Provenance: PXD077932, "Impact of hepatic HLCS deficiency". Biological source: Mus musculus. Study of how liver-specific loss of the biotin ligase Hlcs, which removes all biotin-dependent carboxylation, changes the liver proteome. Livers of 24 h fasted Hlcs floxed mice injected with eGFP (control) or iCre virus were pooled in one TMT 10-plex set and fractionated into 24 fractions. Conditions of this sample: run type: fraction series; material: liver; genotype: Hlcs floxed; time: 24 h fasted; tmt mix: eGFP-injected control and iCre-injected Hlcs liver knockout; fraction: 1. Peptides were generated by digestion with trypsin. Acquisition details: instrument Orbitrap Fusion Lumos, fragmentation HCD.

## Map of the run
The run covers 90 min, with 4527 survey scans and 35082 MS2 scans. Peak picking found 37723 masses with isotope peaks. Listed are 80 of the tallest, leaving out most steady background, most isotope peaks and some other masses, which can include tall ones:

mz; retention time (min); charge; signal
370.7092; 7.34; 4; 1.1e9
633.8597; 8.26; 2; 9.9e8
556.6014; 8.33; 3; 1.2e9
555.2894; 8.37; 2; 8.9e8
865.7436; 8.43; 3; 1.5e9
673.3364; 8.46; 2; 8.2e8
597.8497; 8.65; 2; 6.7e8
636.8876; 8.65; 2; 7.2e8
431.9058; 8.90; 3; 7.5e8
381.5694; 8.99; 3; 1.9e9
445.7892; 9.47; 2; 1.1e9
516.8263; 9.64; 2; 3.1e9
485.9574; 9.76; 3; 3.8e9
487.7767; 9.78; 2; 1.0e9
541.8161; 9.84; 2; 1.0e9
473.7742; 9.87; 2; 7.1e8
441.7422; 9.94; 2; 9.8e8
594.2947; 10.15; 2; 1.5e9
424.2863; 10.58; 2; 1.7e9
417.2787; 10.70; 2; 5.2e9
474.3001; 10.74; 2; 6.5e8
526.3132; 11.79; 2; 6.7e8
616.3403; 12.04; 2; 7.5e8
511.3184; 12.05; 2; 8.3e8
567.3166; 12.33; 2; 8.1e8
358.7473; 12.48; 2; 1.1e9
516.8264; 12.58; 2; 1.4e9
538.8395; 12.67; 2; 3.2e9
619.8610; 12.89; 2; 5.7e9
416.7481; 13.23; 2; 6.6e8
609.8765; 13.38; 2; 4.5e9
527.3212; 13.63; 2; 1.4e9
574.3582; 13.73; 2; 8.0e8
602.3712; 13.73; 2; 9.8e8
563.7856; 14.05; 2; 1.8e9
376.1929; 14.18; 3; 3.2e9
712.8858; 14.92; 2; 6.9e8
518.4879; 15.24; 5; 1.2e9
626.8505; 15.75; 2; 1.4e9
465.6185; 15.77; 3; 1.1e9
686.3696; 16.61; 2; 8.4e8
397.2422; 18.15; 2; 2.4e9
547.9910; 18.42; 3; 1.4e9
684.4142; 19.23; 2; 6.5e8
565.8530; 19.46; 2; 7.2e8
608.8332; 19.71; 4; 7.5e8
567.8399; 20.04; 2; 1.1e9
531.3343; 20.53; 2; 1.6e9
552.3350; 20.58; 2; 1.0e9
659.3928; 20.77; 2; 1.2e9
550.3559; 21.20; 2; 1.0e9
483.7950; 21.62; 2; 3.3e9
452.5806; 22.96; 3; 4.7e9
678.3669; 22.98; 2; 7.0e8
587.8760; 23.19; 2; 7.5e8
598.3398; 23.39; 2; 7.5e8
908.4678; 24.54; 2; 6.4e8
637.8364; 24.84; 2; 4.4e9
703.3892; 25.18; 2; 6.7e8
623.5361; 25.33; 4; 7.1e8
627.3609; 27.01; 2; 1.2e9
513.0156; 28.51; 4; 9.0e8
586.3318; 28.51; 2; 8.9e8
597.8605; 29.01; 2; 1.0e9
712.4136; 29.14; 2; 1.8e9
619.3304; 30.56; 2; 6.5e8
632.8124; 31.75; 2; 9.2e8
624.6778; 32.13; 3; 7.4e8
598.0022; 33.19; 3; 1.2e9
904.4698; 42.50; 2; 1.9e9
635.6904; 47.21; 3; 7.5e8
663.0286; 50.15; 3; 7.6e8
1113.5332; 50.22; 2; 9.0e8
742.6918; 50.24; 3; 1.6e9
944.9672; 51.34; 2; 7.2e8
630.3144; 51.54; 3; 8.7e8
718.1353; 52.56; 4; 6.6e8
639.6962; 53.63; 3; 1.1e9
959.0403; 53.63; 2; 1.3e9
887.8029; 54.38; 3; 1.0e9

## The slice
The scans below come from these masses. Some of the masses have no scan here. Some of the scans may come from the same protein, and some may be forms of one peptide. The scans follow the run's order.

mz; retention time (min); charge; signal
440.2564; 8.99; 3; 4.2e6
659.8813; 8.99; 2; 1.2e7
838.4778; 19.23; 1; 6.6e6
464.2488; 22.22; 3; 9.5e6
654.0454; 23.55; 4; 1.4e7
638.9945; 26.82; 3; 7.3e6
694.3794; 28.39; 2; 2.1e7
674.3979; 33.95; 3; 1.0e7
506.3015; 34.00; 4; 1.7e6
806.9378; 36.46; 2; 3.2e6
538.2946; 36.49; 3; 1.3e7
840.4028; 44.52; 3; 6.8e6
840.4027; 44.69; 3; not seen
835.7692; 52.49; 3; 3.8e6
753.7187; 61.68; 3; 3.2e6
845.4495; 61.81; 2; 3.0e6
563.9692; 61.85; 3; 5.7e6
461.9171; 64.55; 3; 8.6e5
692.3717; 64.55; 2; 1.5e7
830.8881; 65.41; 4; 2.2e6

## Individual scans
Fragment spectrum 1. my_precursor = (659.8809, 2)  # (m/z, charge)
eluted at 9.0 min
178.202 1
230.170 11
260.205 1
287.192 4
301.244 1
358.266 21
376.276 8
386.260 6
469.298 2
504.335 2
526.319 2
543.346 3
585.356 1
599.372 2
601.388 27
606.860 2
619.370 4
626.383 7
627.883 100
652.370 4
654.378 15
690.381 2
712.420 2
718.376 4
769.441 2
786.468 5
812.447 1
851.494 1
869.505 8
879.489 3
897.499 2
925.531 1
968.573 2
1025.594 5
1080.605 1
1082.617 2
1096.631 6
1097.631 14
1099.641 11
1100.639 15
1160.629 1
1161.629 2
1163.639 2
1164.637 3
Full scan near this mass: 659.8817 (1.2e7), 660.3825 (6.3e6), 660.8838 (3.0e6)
First choice: (tmt)-GVM(ox)GQPQK(tmt), very high
Source protein: Apolipoprotein A-V (Apoa5, Q8C7G5)
Annotation: 627.88 is precursor-CH4SO^2+; 601.39 is y3; 358.27 is a2; 654.38 is b5-CH4SO; 230.17 is cleaved tag; 376.28 is y1; 869.51 is y6-CH4SO; 386.26 is b2; 786.47 is y5; 287.19 is b1; 718.38 is b5; 879.49 is b7-CH4SO; 469.30 is b3-CH4SO; 526.32 is b4-CH4SO; 690.38 is a5; 712.42 is y4-NH3; 769.44 is y5-NH3; 968.57 is y7-CH4SO; 504.34 is y2

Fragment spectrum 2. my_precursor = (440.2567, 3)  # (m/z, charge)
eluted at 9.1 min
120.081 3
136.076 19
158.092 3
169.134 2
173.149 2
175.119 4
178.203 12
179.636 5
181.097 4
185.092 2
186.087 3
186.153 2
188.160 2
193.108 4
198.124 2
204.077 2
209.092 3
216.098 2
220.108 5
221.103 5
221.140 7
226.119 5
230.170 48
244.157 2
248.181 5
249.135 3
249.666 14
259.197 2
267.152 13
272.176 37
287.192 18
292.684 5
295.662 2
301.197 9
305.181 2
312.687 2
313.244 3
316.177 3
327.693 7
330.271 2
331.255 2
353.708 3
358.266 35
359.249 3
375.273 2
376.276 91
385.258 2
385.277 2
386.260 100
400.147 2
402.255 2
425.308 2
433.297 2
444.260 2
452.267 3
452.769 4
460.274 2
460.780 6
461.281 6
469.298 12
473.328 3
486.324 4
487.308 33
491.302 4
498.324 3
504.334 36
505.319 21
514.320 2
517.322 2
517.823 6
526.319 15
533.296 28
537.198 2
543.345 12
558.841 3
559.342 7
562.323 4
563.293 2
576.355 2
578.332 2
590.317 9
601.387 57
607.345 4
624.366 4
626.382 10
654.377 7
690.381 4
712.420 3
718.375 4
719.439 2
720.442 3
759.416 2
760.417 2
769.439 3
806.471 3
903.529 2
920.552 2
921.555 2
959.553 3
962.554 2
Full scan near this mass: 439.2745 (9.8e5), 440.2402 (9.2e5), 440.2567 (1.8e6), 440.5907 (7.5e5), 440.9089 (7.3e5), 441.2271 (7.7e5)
Same neutral mass as scan 1, at another charge and at about the same time. Recurring here: that scan's b1, b2, b5, y1, y2 and y3.
First choice: (tmt)-GVM(ox)GQPQK(tmt), very high
Source protein: Apolipoprotein A-V (Apoa5, Q8C7G5)
Annotation: 386.26 is b2; 376.28 is y1; 601.39 is y3; 230.17 is cleaved tag; 504.33 is y2; 358.27 is a2; 487.31 is y2-NH3; 533.30 is b3; 287.19 is b1; 526.32 is b4-CH4SO; 469.30 is b3-CH4SO; 301.20 is y3^2+; 590.32 is b4; 654.38 is b5-CH4SO; 292.68 is y3-NH3^2+; 226.12 is int. QP; 690.38 is a5; 486.32 is y2-H2O; 562.32 is a4; 718.38 is b5; 712.42 is y4-NH3; 359.25 is y1-NH3; 186.09 is int. GQ; 158.09 is int. GQ-CO; 769.44 is y5-NH3; 244.16 is y2-NH3^2+; 259.20 is a1; 198.12 is int. QP-CO

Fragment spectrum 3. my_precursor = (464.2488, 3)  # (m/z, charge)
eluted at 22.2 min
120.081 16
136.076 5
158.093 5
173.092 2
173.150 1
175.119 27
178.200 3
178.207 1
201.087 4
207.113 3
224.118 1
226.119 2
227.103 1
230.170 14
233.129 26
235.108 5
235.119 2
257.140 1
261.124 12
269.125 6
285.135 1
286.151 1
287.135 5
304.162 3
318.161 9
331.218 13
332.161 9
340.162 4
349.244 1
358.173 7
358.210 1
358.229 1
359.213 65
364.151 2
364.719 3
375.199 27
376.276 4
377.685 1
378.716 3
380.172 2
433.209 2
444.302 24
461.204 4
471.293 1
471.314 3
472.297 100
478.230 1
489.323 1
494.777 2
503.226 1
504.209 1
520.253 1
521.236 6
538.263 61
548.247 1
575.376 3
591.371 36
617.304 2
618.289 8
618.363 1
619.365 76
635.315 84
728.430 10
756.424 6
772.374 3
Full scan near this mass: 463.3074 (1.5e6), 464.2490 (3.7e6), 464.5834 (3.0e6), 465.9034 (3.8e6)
First choice: (tmt)-ELFHPYAER, very high
Source protein: Apolipoprotein A-V (Apoa5, Q8C7G5)
Annotation: 472.30 is b2; 635.32 is y5; 619.37 is b3; 359.21 is b1; 538.26 is y4; 591.37 is a3; 175.12 is y1; 375.20 is y3; 444.30 is a2; 120.08 is imm. F; 230.17 is cleaved tag; 331.22 is a1; 261.12 is y4-NH3^2+; 728.43 is a4; 332.16 is int. PYA; 318.16 is y5^2+; 618.29 is y5-NH3; 358.17 is y3-NH3; 756.42 is b4; 521.24 is y4-NH3; 287.14 is y2-NH3; 136.08 is imm. Y; 158.09 is y1-NH3; 235.11 is int. YA; 201.09 is int. AE; 461.20 is int. PYAE; 772.37 is y6; 304.16 is y2; 207.11 is int. YA-CO; 378.72 is b4^2+; 617.30 is y5-H2O; 173.09 is int. AE-CO; 364.15 is int. YAE; 235.12 is int. HP; 377.69 is y6-H2O^2+; 520.25 is y4-H2O; 257.14 is int. FH-CO; 286.15 is y2-H2O; 285.14 is int. FH

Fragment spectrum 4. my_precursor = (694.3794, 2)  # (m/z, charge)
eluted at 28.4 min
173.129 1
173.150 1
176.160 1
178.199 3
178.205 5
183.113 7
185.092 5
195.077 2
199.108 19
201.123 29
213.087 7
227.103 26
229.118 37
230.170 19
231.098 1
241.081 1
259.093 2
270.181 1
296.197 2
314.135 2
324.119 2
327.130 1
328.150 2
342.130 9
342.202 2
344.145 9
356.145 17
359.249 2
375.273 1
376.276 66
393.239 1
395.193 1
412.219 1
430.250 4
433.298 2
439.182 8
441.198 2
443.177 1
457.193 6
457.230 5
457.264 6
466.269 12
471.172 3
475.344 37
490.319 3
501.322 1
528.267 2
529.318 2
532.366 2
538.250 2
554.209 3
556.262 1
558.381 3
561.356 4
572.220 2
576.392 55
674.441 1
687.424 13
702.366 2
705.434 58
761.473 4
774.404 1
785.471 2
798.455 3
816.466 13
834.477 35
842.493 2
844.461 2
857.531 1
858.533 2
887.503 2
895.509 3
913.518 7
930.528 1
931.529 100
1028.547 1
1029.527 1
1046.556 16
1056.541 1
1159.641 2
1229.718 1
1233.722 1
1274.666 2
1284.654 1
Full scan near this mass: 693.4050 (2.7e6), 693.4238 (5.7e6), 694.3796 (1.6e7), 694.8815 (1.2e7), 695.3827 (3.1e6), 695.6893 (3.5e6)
First choice: IDIDPEETVK(tmt), very high
Source protein: UV excision repair protein RAD23 homolog B (Rad23b, P54728)
Annotation: 931.53 is y6; 376.28 is y1; 705.43 is y4; 576.39 is y3; 229.12 is b2; 475.34 is y2; 834.48 is y5; 201.12 is a2; 227.10 is int. PE; 230.17 is cleaved tag; 199.11 is int. PE-CO; 356.15 is int. PEE; 1046.56 is y7; 816.47 is y5-H2O; 687.42 is y4-H2O; 466.27 is y6^2+; 344.15 is int. DID; 342.13 is int. DPE; 213.09 is int. DP; 913.52 is y6-H2O; 457.26 is y6-H2O^2+; 457.19 is int. PEET; 185.09 is int. DP-CO; 457.23 is b4; 471.17 is int. DPEE; 558.38 is y3-H2O; 342.20 is b3; 324.12 is int. DPE-H2O; 259.09 is int. EE; 1159.64 is y8; 1274.67 is y9; 441.20 is int. DIDP; 359.25 is y1-NH3; 556.26 is int. PEETV; 1028.55 is y7-H2O; 231.10 is int. ET; 241.08 is int. EE-H2O; 1029.53 is y7-NH3

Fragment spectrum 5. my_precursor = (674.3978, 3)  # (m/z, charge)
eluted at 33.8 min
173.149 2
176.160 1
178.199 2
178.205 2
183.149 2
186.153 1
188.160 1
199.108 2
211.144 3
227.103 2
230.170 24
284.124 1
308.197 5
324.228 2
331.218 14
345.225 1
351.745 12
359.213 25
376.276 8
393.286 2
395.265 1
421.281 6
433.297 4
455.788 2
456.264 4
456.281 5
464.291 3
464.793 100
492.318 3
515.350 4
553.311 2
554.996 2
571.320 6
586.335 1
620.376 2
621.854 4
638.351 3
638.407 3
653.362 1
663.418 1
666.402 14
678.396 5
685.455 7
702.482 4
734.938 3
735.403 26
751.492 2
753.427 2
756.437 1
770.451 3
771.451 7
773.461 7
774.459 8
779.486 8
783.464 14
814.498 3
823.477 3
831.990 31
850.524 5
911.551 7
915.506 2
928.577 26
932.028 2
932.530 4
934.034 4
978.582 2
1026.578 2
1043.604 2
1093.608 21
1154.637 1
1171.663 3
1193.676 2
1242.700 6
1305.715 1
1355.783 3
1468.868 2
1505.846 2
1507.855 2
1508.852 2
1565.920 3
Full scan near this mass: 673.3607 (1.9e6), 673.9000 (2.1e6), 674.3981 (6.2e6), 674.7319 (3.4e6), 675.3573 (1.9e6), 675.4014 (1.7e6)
First choice: (tmt)-EPPLLAQDPEGIRK(tmt), very high
Source protein: Apolipoprotein A-V (Apoa5, Q8C7G5)
Annotation: 464.79 is y6^2+; 831.99 is y13^2+; 928.58 is y6; 359.21 is b1; 230.17 is cleaved tag; 1093.61 is b8; 666.40 is b4; 331.22 is a1; 783.46 is y12^2+; 351.75 is y4^2+; 376.28 is y1; 774.46 is y12-H2O^2+; 779.49 is b5; 911.55 is y6-NH3; 685.46 is y4-NH3; 421.28 is int. PPLL; 1242.70 is y9; 678.40 is y10^2+; 308.20 is int. PPL; 456.28 is y6-NH3^2+; 850.52 is b6; 621.85 is y9^2+; 515.35 is y2-NH3; 702.48 is y4; 456.26 is b2; 823.48 is y13-NH3^2+; 1355.78 is y10; 211.14 is int. PL; 492.32 is int. PPLLA; 1171.66 is y8; 638.41 is a4; 814.50 is y5-NH3; 734.94 is y11^2+; 638.35 is int. PLLAQD; 1565.92 is y12; 555.00 is y13^3+; 183.15 is int. PL-CO; 1043.60 is y7; 553.31 is int. PEGIR; 620.38 is int. PPLLAQ; 978.58 is b7; 1026.58 is y7-NH3; 199.11 is int. PE-CO; 227.10 is int. PE; 324.23 is int. PLL; 751.49 is a5; 1468.87 is y11; 455.79 is y6-H2O^2+; 1154.64 is y8-NH3; 395.27 is int. PLLA; 586.34 is y8^2+; 284.12 is int. PEG

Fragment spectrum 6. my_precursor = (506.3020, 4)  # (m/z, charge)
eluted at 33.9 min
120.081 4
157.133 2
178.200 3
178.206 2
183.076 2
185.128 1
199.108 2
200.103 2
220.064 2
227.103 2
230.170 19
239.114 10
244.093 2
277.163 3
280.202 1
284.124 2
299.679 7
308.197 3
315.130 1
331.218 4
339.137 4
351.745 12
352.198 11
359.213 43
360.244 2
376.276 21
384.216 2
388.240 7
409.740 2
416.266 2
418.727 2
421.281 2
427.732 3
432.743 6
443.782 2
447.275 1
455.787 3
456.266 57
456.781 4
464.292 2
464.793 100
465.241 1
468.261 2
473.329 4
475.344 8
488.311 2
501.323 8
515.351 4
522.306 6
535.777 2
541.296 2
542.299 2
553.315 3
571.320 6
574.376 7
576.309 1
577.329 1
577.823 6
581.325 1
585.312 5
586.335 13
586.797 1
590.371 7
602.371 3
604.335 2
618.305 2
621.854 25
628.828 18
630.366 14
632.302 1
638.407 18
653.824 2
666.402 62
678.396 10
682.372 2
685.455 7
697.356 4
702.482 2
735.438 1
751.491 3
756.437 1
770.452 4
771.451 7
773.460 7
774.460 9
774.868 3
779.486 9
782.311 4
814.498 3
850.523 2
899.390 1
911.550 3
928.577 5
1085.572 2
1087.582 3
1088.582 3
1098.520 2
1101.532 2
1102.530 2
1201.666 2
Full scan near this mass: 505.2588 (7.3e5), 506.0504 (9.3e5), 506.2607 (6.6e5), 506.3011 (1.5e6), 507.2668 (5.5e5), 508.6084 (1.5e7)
First choice: (tmt)-EPPLLAQDPEGIRK(tmt) via the M+1 peak, very high
Source protein: Apolipoprotein A-V (Apoa5, Q8C7G5)
Annotation: 464.79 is y6^2+; 666.40 is b4; 456.27 is b2; 359.21 is b1; 621.85 is y9^2+; 376.28 is y1; 230.17 is cleaved tag; 638.41 is a4; 586.34 is y8^2+; 351.75 is y4^2+; 678.40 is y10^2+; 779.49 is b5; 774.46 is y12-H2O^2+; 685.46 is y4-NH3; 577.82 is y8-NH3^2+; 522.31 is y7^2+; 928.58 is y6; 515.35 is y2-NH3; 331.22 is a1; 911.55 is y6-NH3; 814.50 is y5-NH3; 751.49 is a5; 308.20 is int. PPL; 553.32 is b3; 455.79 is y6-H2O^2+; 850.52 is b6; 199.11 is int. PE-CO; 200.10 is int. AQ; 416.27 is y5^2+; 244.09 is int. QD; 227.10 is int. PE; 284.12 is int. PEG; 421.28 is int. PPLL; 702.48 is y4; 157.13 is int. LA-CO; 577.33 is y8-H2O^2+; 315.13 is int. AQD; 185.13 is int. LA

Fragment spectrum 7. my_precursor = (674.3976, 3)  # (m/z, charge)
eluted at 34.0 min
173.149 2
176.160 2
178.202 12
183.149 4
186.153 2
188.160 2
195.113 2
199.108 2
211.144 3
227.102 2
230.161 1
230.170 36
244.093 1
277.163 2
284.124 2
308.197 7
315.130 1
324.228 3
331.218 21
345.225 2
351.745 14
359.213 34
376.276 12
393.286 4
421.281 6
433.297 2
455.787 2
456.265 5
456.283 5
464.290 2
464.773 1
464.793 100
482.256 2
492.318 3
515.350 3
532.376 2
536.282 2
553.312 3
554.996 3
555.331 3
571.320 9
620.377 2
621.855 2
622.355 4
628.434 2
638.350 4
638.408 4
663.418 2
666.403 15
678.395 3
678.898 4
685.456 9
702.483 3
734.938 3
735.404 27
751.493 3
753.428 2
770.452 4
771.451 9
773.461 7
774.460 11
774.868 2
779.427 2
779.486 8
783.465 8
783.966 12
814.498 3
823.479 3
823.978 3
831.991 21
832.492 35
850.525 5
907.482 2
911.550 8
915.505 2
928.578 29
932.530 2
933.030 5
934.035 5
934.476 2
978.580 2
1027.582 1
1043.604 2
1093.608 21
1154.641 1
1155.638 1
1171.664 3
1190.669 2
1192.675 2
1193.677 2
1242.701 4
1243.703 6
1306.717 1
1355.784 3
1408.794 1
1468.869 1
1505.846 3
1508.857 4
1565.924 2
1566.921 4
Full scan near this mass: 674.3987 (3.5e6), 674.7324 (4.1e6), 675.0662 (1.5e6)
Same precursor as scan 5 and at about the same time. Recurring here: scan 5's y10, y10^2+, y11, y11^2+, y12, y12^2+, y13^2+ and y13^3+.
First choice: (tmt)-EPPLLAQDPEGIRK(tmt), very high
Source protein: Apolipoprotein A-V (Apoa5, Q8C7G5)
Annotation: 464.79 is y6^2+; 230.17 is cleaved tag; 832.49 is y13^2+ M+1; 359.21 is b1; 928.58 is y6; 831.99 is y13^2+; 1093.61 is b8; 331.22 is a1; 666.40 is b4; 351.75 is y4^2+; 783.97 is y12^2+ M+1; 376.28 is y1; 774.46 is y12-H2O^2+; 685.46 is y4-NH3; 911.55 is y6-NH3; 779.49 is b5; 783.47 is y12^2+; 308.20 is int. PPL; 1243.70 is y9 M+1; 421.28 is int. PPLL; 850.53 is b6; 456.27 is b2; 456.28 is y6-NH3^2+; 1242.70 is y9; 638.41 is a4; 678.90 is y10^2+ M+1; 183.15 is int. PL-CO; 638.35 is int. PLLAQD; 702.48 is y4; 823.98 is y13-NH3^2+ M+1; 734.94 is y11^2+; 555.33 is y13^3+ M+1; 492.32 is int. PPLLA; 814.50 is y5-NH3; 678.40 is y10^2+; 515.35 is y2-NH3; 823.48 is y13-NH3^2+; 1355.78 is y10; 324.23 is int. PLL; 211.14 is int. PL; 555.00 is y13^3+; 751.49 is a5; 1171.66 is y8; 553.31 is int. PEGIR; 455.79 is y6-H2O^2+; 978.58 is b7; 1190.67 is b9; 621.86 is y9^2+; 1043.60 is y7; 227.10 is int. PE; 628.43 is y3-NH3; 199.11 is int. PE-CO; 284.12 is int. PEG; 532.38 is y2; 620.38 is int. PPLLAQ; 195.11 is int. PP; 1565.92 is y12; 1155.64 is y8-NH3 M+1; 315.13 is int. AQD; 1154.64 is y8-NH3; 1468.87 is y11; 244.09 is int. QD

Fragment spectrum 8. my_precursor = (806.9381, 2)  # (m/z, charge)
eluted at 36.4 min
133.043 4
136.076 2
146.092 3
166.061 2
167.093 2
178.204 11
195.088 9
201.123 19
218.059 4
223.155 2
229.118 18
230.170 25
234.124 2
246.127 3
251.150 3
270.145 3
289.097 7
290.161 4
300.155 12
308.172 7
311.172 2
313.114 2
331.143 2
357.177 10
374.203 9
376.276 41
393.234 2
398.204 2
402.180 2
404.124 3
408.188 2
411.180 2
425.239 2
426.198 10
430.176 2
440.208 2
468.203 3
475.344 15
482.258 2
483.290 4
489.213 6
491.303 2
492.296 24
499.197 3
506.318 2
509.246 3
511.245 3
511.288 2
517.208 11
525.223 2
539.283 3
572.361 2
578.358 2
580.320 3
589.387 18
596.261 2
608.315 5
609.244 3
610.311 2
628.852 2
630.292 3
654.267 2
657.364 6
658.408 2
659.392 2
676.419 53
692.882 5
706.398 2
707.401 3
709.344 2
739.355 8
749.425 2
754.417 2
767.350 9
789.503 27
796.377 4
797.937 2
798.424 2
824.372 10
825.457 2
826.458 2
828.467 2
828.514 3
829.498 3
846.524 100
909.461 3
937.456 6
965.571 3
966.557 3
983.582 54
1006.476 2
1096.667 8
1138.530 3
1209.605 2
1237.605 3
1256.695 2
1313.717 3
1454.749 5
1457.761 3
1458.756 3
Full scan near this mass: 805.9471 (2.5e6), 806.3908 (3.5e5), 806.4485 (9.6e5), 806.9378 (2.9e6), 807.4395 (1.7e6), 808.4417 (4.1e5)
First choice: DLAGC(cam)IHGLSNVK(tmt), very high
Source protein: Isocitrate dehydrogenase [NADP], mitochondrial (Idh2, P54071)
Annotation: 846.52 is y6; 983.58 is y7; 676.42 is y4; 376.28 is y1; 789.50 is y5; 230.17 is cleaved tag; 492.30 is y7^2+; 201.12 is a2; 589.39 is y3; 229.12 is b2; 475.34 is y2; 300.16 is b3; 517.21 is b5; 824.37 is b8; 357.18 is b4; 195.09 is int. HG; 767.35 is b7; 1096.67 is y8; 739.36 is a7; 308.17 is int. IHG; 289.10 is int. AGC(cam); 657.36 is y10^2+; 489.21 is a5; 937.46 is b9; 692.88 is y11^2+; 218.06 is int. GC(cam); 483.29 is y7-H2O^2+; 796.38 is a8; 133.04 is imm. C(cam); 829.50 is y6-NH3; 909.46 is a9; 965.57 is y7-H2O; 966.56 is y7-NH3; 251.15 is int. IH; 1237.61 is b12; 1313.72 is y10; 468.20 is int. GC(cam)IH; 1138.53 is b11; 828.51 is y6-H2O; 630.29 is b6; 499.20 is b5-H2O; 749.43 is y12^2+; 658.41 is y4-H2O; 223.16 is int. IH-CO; 797.94 is precursor-H2O^2+; 628.85 is y9^2+; 1256.70 is y9; 1006.48 is b10-H2O; 1209.61 is a12; 798.42 is precursor-NH3^2+; 167.09 is int. HG-CO; 402.18 is int. LAGC(cam); 411.18 is int. C(cam)IH; 331.14 is int. GC(cam)I; 572.36 is y3-NH3; 659.39 is y4-NH3

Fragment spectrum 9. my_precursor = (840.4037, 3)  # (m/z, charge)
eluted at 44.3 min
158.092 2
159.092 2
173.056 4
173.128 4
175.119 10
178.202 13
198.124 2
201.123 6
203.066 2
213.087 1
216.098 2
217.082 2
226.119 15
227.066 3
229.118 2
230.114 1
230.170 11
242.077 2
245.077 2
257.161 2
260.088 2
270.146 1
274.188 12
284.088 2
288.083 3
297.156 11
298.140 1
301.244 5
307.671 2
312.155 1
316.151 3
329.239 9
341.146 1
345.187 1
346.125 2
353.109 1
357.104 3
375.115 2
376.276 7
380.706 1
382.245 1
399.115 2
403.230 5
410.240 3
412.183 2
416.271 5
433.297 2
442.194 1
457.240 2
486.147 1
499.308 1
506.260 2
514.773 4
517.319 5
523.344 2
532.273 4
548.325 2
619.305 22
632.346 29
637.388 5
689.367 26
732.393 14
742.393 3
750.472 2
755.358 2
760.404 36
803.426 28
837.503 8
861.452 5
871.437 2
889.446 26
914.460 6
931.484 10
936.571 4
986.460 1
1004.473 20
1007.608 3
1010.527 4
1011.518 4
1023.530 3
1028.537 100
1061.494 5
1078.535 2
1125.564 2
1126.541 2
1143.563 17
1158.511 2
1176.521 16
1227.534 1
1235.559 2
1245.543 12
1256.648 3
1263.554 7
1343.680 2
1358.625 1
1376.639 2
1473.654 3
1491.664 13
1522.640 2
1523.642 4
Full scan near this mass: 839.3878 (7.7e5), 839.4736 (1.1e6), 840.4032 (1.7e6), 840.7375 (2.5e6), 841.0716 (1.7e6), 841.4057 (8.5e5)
First choice: (tmt)-VSTDGAEDGDSLDPQALSEEVR, very high
Source protein: Apolipoprotein A-V (Apoa5, Q8C7G5)
Annotation: 1028.54 is y9; 760.40 is b6; 632.35 is b4; 803.43 is y7; 889.45 is b7; 689.37 is b5; 619.31 is y5; 1004.47 is b8; 1143.56 is y10; 1176.52 is b10; 226.12 is int. PQ; 732.39 is y6; 1491.66 is b13; 274.19 is y2; 1245.54 is b11-H2O; 230.17 is cleaved tag; 297.16 is int. PQA; 175.12 is y1; 931.48 is y8; 329.24 is b1; 1263.55 is b11; 914.46 is y8-NH3; 201.12 is int. SL; 517.32 is b3; 1061.49 is b9; 403.23 is y3; 861.45 is a7; 416.27 is b2; 301.24 is a1; 514.77 is y9^2+; 1011.52 is y9-NH3; 173.13 is int. SL-CO; 532.27 is y4; 1010.53 is y9-H2O; 173.06 is int. DG; 742.39 is b6-H2O; 227.07 is int. ED-H2O; 288.08 is int. DGD; 1256.65 is y11; 1473.65 is b13-H2O; 316.15 is int. DSL; 410.24 is int. PQAL; 1343.68 is y12; 346.13 is int. SEE; 245.08 is int. ED; 412.18 is int. DPQA; 1158.51 is b10-H2O; 1376.64 is b12; 242.08 is int. GDS-H2O; 871.44 is b7-H2O; 1235.56 is a11; 229.12 is int. LD; 203.07 is int. DS; 198.12 is int. PQ-CO; 375.12 is int. DGDS; 457.24 is y8-H2O^2+; 217.08 is int. TD; 260.09 is int. GDS; 506.26 is y9-NH3^2+; 158.09 is y1-NH3; 257.16 is y2-NH3; 1126.54 is y10-NH3; 1125.56 is y10-H2O; 499.31 is b3-H2O; 1358.63 is b12-H2O; 213.09 is int. DP; 341.15 is int. DPQ; 986.46 is b8-H2O; 298.14 is int. DSL-H2O

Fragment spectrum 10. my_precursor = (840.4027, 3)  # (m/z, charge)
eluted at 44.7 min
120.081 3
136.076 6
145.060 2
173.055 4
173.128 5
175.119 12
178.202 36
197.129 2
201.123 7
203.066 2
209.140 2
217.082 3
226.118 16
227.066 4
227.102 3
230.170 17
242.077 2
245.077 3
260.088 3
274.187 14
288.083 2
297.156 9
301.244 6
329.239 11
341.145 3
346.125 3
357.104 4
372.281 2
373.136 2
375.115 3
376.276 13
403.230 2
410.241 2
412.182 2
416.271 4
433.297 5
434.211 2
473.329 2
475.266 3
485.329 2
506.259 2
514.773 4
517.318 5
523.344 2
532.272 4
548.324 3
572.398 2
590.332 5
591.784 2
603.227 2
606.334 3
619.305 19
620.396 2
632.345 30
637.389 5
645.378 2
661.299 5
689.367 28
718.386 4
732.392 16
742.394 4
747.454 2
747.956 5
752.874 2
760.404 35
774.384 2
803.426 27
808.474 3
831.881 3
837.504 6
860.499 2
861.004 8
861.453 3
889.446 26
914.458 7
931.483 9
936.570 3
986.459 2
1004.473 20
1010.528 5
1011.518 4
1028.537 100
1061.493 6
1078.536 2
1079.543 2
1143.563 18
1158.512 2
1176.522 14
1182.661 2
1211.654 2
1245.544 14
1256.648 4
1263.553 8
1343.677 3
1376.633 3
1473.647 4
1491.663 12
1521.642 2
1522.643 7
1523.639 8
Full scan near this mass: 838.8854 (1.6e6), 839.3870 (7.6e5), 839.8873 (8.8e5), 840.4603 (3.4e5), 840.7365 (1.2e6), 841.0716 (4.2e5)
The same precursor as scan 9 and at about the same time. Shared peaks include scan 9's y6, y7, y8, y9, y9^2+, y10, y11 and y12.
First choice: (tmt)-VSTDGAEDGDSLDPQALSEEVR, very high
Source protein: Apolipoprotein A-V (Apoa5, Q8C7G5)
Annotation: 1028.54 is y9; 760.40 is b6; 632.35 is b4; 689.37 is b5; 803.43 is y7; 889.45 is b7; 1004.47 is b8; 619.31 is y5; 1143.56 is y10; 230.17 is cleaved tag; 226.12 is int. PQ; 732.39 is y6; 1176.52 is b10; 274.19 is y2; 1245.54 is b11-H2O; 1491.66 is b13; 175.12 is y1; 329.24 is b1; 297.16 is int. PQA; 931.48 is y8; 1263.55 is b11; 914.46 is y8-NH3; 201.12 is int. SL; 1061.49 is b9; 301.24 is a1; 1010.53 is y9-H2O; 173.13 is int. SL-CO; 517.32 is b3; 514.77 is y9^2+; 416.27 is b2; 532.27 is y4; 1011.52 is y9-NH3; 227.07 is int. ED-H2O; 1473.65 is b13-H2O; 1256.65 is y11; 742.39 is b6-H2O; 173.06 is int. DG; 1343.68 is y12; 260.09 is int. GDS; 1376.63 is b12; 861.45 is a7; 346.13 is int. SEE; 375.12 is int. DGDS; 217.08 is int. TD; 341.15 is int. DPQ; 245.08 is int. ED; 412.18 is int. DPQA; 203.07 is int. DS; 242.08 is int. GDS-H2O; 403.23 is y3; 986.46 is b8-H2O; 288.08 is int. DGD; 1158.51 is b10-H2O; 410.24 is int. PQAL; 145.06 is int. DG-CO; 373.14 is int. DGAE; 506.26 is y9-NH3^2+

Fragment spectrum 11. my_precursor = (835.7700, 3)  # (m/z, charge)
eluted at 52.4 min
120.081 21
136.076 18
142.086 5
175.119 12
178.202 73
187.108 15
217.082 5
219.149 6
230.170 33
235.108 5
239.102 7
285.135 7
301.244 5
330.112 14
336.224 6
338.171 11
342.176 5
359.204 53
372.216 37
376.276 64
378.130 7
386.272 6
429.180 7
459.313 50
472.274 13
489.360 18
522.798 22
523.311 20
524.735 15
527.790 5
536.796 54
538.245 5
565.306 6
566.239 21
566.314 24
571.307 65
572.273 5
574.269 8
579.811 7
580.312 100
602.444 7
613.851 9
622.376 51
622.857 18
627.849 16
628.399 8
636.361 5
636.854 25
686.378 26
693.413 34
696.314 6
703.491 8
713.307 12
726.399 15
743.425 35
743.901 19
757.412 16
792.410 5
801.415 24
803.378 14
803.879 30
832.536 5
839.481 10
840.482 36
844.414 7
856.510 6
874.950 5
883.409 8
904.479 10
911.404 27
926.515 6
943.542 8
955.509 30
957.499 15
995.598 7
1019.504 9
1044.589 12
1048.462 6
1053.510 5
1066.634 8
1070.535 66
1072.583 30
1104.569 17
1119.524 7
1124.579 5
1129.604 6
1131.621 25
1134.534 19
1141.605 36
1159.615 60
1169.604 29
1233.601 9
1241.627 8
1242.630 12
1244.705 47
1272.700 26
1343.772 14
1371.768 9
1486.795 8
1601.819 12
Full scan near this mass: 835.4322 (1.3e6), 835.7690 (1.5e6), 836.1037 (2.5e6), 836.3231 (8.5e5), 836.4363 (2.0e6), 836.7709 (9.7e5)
First choice: (tmt)-RLEDLSESIVN(deam)DFAYM(ox)K(tmt), very high
Source protein: Transmembrane emp24 domain-containing protein 10 (Tmed10, Q9D1D4)
Annotation: 580.31 is b8^2+; 1070.54 is y7-CH4SO; 571.31 is b8-H2O^2+; 376.28 is y1; 1159.62 is b8; 536.80 is b7^2+; 622.38 is y3-CH4SO; 459.31 is y2-CH4SO; 1244.71 is a9; 372.22 is b4^2+; 1141.61 is b8-H2O; 840.48 is y5-CH4SO; 743.43 is b4; 693.41 is y4-CH4SO; 230.17 is cleaved tag; 955.51 is y6-CH4SO; 1072.58 is b7; 1169.60 is y8-CH4SO; 686.38 is y3; 1272.70 is b9; 1131.62 is a8; 636.85 is b9^2+; 801.42 is b12^2+; 120.08 is imm. F; 523.31 is y2; 1134.53 is y7; 743.90 is b11^2+; 136.08 is imm. Y; 757.41 is y4; 627.85 is b9-H2O^2+; 726.40 is b4-NH3; 1343.77 is a10; 472.27 is b6^2+; 1044.59 is a7; 1601.82 is b12; 839.48 is b5-NH3; 904.48 is y5; 1233.60 is y8; 1371.77 is b10; 1019.50 is y6; 628.40 is b3; 943.54 is b6; 1486.80 is b11; 378.13 is int. N(deam)DF; 386.27 is b1; 856.51 is b5; 926.52 is b6-NH3; 792.41 is b12-H2O^2+; 527.79 is b7-H2O^2+; 217.08 is int. SE; 874.95 is b13^2+; 235.11 is int. AY

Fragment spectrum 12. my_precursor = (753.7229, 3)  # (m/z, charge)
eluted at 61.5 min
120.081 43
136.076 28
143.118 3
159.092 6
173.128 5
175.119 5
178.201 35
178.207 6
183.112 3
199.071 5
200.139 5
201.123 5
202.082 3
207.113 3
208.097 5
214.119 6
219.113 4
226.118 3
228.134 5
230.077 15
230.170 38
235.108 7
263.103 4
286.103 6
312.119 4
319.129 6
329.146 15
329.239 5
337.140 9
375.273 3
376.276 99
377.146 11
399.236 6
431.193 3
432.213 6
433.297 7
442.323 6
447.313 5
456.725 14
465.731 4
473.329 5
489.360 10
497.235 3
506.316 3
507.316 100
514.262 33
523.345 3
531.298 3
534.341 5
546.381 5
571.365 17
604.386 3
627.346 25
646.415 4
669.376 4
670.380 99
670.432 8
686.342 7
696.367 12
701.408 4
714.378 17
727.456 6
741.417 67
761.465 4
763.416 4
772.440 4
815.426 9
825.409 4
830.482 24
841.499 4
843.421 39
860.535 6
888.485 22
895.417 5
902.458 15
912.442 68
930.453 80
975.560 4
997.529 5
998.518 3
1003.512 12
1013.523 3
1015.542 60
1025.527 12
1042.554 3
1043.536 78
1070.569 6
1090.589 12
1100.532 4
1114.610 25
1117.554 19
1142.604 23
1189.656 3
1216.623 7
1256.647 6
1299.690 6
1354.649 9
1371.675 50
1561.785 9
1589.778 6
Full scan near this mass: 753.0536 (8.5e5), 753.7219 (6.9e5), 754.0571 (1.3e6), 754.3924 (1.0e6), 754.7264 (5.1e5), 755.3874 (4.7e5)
First choice: RLEDLSESIVNDFAYMK(tmt), very high
Source protein: Transmembrane emp24 domain-containing protein 10 (Tmed10, Q9D1D4)
Annotation: 507.32 is y2; 376.28 is y1; 670.38 is y3; 930.45 is b8; 1043.54 is b9; 912.44 is b8-H2O; 741.42 is y4; 1015.54 is a9; 1371.68 is b12; 120.08 is imm. F; 843.42 is b7; 230.17 is cleaved tag; 514.26 is b4; 136.08 is imm. Y; 1114.61 is a10; 627.35 is b5; 1142.60 is b10; 888.49 is y5; 1117.55 is y7; 714.38 is b6; 902.46 is a8; 230.08 is int. ND; 329.15 is int. VND; 456.73 is b8-H2O^2+; 1025.53 is b9-H2O; 1003.51 is y6; 696.37 is b6-H2O; 377.15 is int. NDF; 1354.65 is b12-NH3; 815.43 is a7; 1561.79 is a14; 1216.62 is y8; 686.34 is b12^2+; 235.11 is int. AY; 1256.65 is b11; 1589.78 is b14; 214.12 is int. VN; 399.24 is b3; 201.12 is int. LS; 173.13 is int. LS-CO; 465.73 is b8^2+; 1100.53 is y7-NH3; 219.11 is int. FA; 263.10 is int. DF; 825.41 is b7-H2O; 497.24 is b4-NH3; 183.11 is int. LS-H2O; 207.11 is int. AY-CO; 202.08 is int. ND-CO

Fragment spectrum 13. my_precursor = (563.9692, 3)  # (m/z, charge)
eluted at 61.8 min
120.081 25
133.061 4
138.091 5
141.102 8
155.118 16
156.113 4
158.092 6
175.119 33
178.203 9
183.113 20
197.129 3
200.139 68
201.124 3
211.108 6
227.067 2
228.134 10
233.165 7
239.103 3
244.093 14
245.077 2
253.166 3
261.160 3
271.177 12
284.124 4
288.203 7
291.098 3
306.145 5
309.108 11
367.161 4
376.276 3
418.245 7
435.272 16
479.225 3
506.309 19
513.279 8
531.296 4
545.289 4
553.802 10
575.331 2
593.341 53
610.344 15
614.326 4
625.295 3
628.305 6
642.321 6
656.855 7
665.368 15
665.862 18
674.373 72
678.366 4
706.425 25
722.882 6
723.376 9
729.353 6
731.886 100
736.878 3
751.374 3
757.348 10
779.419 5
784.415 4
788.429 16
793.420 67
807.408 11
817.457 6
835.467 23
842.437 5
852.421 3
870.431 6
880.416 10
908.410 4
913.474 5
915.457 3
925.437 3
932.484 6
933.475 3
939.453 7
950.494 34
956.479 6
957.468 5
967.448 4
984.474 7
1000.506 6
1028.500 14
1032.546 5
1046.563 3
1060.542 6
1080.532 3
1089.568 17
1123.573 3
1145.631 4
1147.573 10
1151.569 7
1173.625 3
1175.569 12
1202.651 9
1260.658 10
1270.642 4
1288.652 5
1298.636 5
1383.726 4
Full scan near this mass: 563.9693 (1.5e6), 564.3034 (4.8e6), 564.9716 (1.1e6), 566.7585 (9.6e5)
First choice: NLDQLRDELSAFIR, very high
Source protein: Apolipoprotein A-V (Apoa5, Q8C7G5)
Annotation: 731.89 is y12^2+; 674.37 is y11^2+; 200.14 is a2; 593.34 is y5; 950.49 is y8; 175.12 is y1; 706.43 is y6; 120.08 is imm. F; 835.47 is y7; 183.11 is int. LS-H2O; 506.31 is y4; 665.86 is y11-NH3^2+; 1089.57 is y9-NH3; 788.43 is y13^2+; 435.27 is y3; 610.34 is y10^2+; 665.37 is y11-H2O^2+; 244.09 is int. DQ; 271.18 is y2-NH3; 553.80 is y9^2+; 228.13 is b2; 723.38 is b6-NH3; 1202.65 is y10-NH3; 513.28 is int. DQLR; 984.47 is b8; 288.20 is y2; 233.17 is int. FI-CO; 722.88 is y12-H2O^2+; 211.11 is b2-NH3; 817.46 is y7-H2O; 956.48 is a8; 932.48 is y8-H2O; 158.09 is y1-NH3; 779.42 is y13-H2O^2+; 306.15 is int. SAF; 545.29 is y9-NH3^2+; 967.45 is b8-NH3; 933.48 is y8-NH3; 201.12 is int. LS; 1080.53 is b9-NH3; 261.16 is int. FI; 227.07 is int. DE-H2O; 575.33 is y5-H2O; 245.08 is int. DE

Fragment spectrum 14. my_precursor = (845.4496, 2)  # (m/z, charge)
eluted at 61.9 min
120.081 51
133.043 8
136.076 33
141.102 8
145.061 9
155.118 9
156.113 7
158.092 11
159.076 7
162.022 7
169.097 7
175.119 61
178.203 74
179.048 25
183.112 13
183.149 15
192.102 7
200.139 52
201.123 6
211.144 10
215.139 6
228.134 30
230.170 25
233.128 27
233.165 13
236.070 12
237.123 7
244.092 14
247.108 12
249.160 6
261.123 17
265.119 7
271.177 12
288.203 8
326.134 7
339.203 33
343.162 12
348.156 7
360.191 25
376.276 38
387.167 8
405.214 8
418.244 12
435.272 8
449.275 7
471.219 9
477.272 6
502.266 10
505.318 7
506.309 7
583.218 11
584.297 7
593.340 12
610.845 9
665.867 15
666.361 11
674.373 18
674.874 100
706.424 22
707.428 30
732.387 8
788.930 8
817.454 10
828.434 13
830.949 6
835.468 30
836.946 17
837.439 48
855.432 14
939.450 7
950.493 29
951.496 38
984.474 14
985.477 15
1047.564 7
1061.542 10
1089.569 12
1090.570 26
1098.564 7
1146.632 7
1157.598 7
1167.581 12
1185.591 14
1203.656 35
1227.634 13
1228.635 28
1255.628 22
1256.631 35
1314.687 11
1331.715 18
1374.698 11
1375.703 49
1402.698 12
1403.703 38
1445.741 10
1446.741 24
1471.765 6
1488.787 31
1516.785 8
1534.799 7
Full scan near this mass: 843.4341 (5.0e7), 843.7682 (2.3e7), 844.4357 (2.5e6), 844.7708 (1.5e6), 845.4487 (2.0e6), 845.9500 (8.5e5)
The same neutral mass as scan 13, at another charge and at about the same time. Shared peaks include that scan's y2, y3, y4, y5, y6, y7, y8 and y11^2+.
First choice: NLDQLRDELSAFIR, very high
Source protein: Apolipoprotein A-V (Apoa5, Q8C7G5)
Annotation: 175.12 is y1; 200.14 is a2; 120.08 is imm. F; 835.47 is y7; 228.13 is b2; 950.49 is y8; 706.42 is y6; 1255.63 is b11; 674.37 is y11^2+; 985.48 is b8 M+1; 855.43 is b7; 984.47 is b8; 1227.63 is a11; 1089.57 is y9-NH3; 593.34 is y5; 1402.70 is b12; 343.16 is b3; 271.18 is y2-NH3; 1374.70 is a12; 158.09 is y1-NH3; 1445.74 is y12-NH3; 817.45 is y7-H2O; 471.22 is b4; 288.20 is y2; 435.27 is y3; 326.13 is b3-NH3; 506.31 is y4

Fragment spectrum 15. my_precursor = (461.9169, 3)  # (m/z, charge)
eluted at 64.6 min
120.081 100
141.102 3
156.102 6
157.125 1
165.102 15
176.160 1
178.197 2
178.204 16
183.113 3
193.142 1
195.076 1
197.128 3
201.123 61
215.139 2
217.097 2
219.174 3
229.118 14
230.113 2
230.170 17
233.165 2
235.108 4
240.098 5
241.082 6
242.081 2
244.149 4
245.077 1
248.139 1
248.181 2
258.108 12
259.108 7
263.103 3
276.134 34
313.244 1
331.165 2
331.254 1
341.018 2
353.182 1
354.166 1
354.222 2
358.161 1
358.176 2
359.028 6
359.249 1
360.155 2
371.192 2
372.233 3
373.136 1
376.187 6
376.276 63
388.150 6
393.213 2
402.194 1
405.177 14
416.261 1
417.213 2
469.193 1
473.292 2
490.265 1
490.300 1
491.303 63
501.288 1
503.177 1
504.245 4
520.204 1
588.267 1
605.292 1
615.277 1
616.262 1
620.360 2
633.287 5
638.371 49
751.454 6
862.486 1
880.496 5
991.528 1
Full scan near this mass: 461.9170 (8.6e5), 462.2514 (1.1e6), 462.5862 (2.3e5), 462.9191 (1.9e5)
First choice: DIFQEIFDK(tmt), very high
Source protein: Isocitrate dehydrogenase [NADP], mitochondrial (Idh2, P54071)
Annotation: 120.08 is imm. F; 491.30 is y2; 376.28 is y1; 201.12 is a2; 638.37 is y3; 276.13 is int. FQ; 230.17 is cleaved tag; 229.12 is b2; 405.18 is int. FQE; 258.11 is int. QE; 751.45 is y4; 376.19 is b3; 880.50 is y5; 240.10 is int. QE-H2O; 633.29 is b5; 504.25 is b4; 235.11 is int. FD-CO; 263.10 is int. FD; 230.11 is int. QE-CO; 473.29 is y2-H2O; 620.36 is y3-H2O; 371.19 is int. QEI; 358.18 is b3-H2O; 605.29 is a5; 991.53 is y6-NH3; 353.18 is int. QEI-H2O; 615.28 is b5-H2O; 862.49 is y5-H2O; 616.26 is b5-NH3; 248.14 is int. FQ-CO; 359.25 is y1-NH3

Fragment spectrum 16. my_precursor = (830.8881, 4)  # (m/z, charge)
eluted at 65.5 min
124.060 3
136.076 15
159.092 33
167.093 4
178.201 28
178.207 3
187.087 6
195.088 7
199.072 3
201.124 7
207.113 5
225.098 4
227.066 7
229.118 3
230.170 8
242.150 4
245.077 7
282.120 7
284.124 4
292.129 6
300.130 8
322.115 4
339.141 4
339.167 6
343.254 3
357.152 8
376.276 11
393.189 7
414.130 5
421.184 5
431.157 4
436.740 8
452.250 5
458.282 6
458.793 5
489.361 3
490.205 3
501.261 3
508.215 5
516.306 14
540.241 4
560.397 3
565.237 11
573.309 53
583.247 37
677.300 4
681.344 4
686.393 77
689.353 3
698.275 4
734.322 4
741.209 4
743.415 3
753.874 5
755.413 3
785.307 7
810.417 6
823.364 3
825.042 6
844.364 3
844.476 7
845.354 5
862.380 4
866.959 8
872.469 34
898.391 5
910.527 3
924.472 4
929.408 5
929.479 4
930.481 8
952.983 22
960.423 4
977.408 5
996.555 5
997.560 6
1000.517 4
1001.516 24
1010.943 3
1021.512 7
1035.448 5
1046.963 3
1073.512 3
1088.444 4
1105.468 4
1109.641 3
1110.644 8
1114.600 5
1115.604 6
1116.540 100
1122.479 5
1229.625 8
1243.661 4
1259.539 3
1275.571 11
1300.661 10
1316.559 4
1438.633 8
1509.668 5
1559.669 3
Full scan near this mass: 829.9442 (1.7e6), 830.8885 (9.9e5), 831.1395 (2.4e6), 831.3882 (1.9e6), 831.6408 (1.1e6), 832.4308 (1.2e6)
First choice: (tmt)-LDDLWEDIAYGLQDQGHSHLSDPEGHSG, very high
Source protein: Apolipoprotein A-V (Apoa5, Q8C7G5)
Annotation: 1116.54 is b7; 686.39 is b4; 573.31 is b3; 583.25 is y6; 872.47 is b5; 159.09 is imm. W; 1001.52 is b6; 136.08 is imm. Y; 565.24 is y6-H2O; 1300.66 is b9; 357.15 is y4; 1229.63 is b8; 300.13 is y3; 230.17 is cleaved tag; 195.09 is int. GH; 201.12 is int. LS; 227.07 is int. ED-H2O; 785.31 is y8; 282.12 is y3-H2O; 245.08 is int. ED; 844.48 is a5; 292.13 is y6^2+; 458.28 is b2; 1122.48 is y11; 929.41 is y18^2+; 508.22 is int. PEGHS; 421.18 is int. PEGH; 1035.45 is y10; 898.39 is y9; 431.16 is int. WED; 284.12 is int. PEG; 225.10 is int. HS; 339.14 is y4-H2O; 1316.56 is y13; 242.15 is int. LQ; 698.28 is y7; 167.09 is int. GH-CO; 1010.94 is y19^2+; 1259.54 is y12; 229.12 is int. DL; 343.25 is b1; 844.36 is y16^2+

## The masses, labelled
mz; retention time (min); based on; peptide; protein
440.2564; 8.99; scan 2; (tmt)-GVM(ox)GQPQK(tmt); Apoa5
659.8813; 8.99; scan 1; (tmt)-GVM(ox)GQPQK(tmt); Apoa5
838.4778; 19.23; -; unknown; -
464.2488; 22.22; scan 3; (tmt)-ELFHPYAER; Apoa5
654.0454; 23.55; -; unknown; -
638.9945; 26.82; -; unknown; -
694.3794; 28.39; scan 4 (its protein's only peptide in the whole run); IDIDPEETVK(tmt); Rad23b (rests on one peptide)
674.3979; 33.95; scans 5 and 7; (tmt)-EPPLLAQDPEGIRK(tmt); Apoa5
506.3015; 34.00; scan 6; (tmt)-EPPLLAQDPEGIRK(tmt) via the M+1 peak; Apoa5
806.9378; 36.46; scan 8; DLAGC(cam)IHGLSNVK(tmt); Idh2
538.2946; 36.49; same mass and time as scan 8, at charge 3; DLAGC(cam)IHGLSNVK(tmt); Idh2
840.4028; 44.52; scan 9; (tmt)-VSTDGAEDGDSLDPQALSEEVR; Apoa5
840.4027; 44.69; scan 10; (tmt)-VSTDGAEDGDSLDPQALSEEVR; Apoa5
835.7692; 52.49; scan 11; (tmt)-RLEDLSESIVN(deam)DFAYM(ox)K(tmt); Tmed10
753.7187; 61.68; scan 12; RLEDLSESIVNDFAYMK(tmt); Tmed10
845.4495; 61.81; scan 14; NLDQLRDELSAFIR; Apoa5
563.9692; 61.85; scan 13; NLDQLRDELSAFIR; Apoa5
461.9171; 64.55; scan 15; DIFQEIFDK(tmt); Idh2
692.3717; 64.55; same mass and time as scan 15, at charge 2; DIFQEIFDK(tmt); Idh2
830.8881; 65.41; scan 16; (tmt)-LDDLWEDIAYGLQDQGHSHLSDPEGHSG; Apoa5

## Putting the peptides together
- Scans 1, 2, 3, 5, 6, 7, 9, 10, 13, 14 and 16: 6 peptides of Apolipoprotein A-V (Apoa5, Q8C7G5). These scans cover residues 36-43, 76-89, 184-192, 244-279 and 341-368 of its 368 residues.
- Scans 8 and 15: 2 peptides of Isocitrate dehydrogenase [NADP], mitochondrial (Idh2, P54071). These scans cover residues 264-272 and 414-426 of its 452 residues.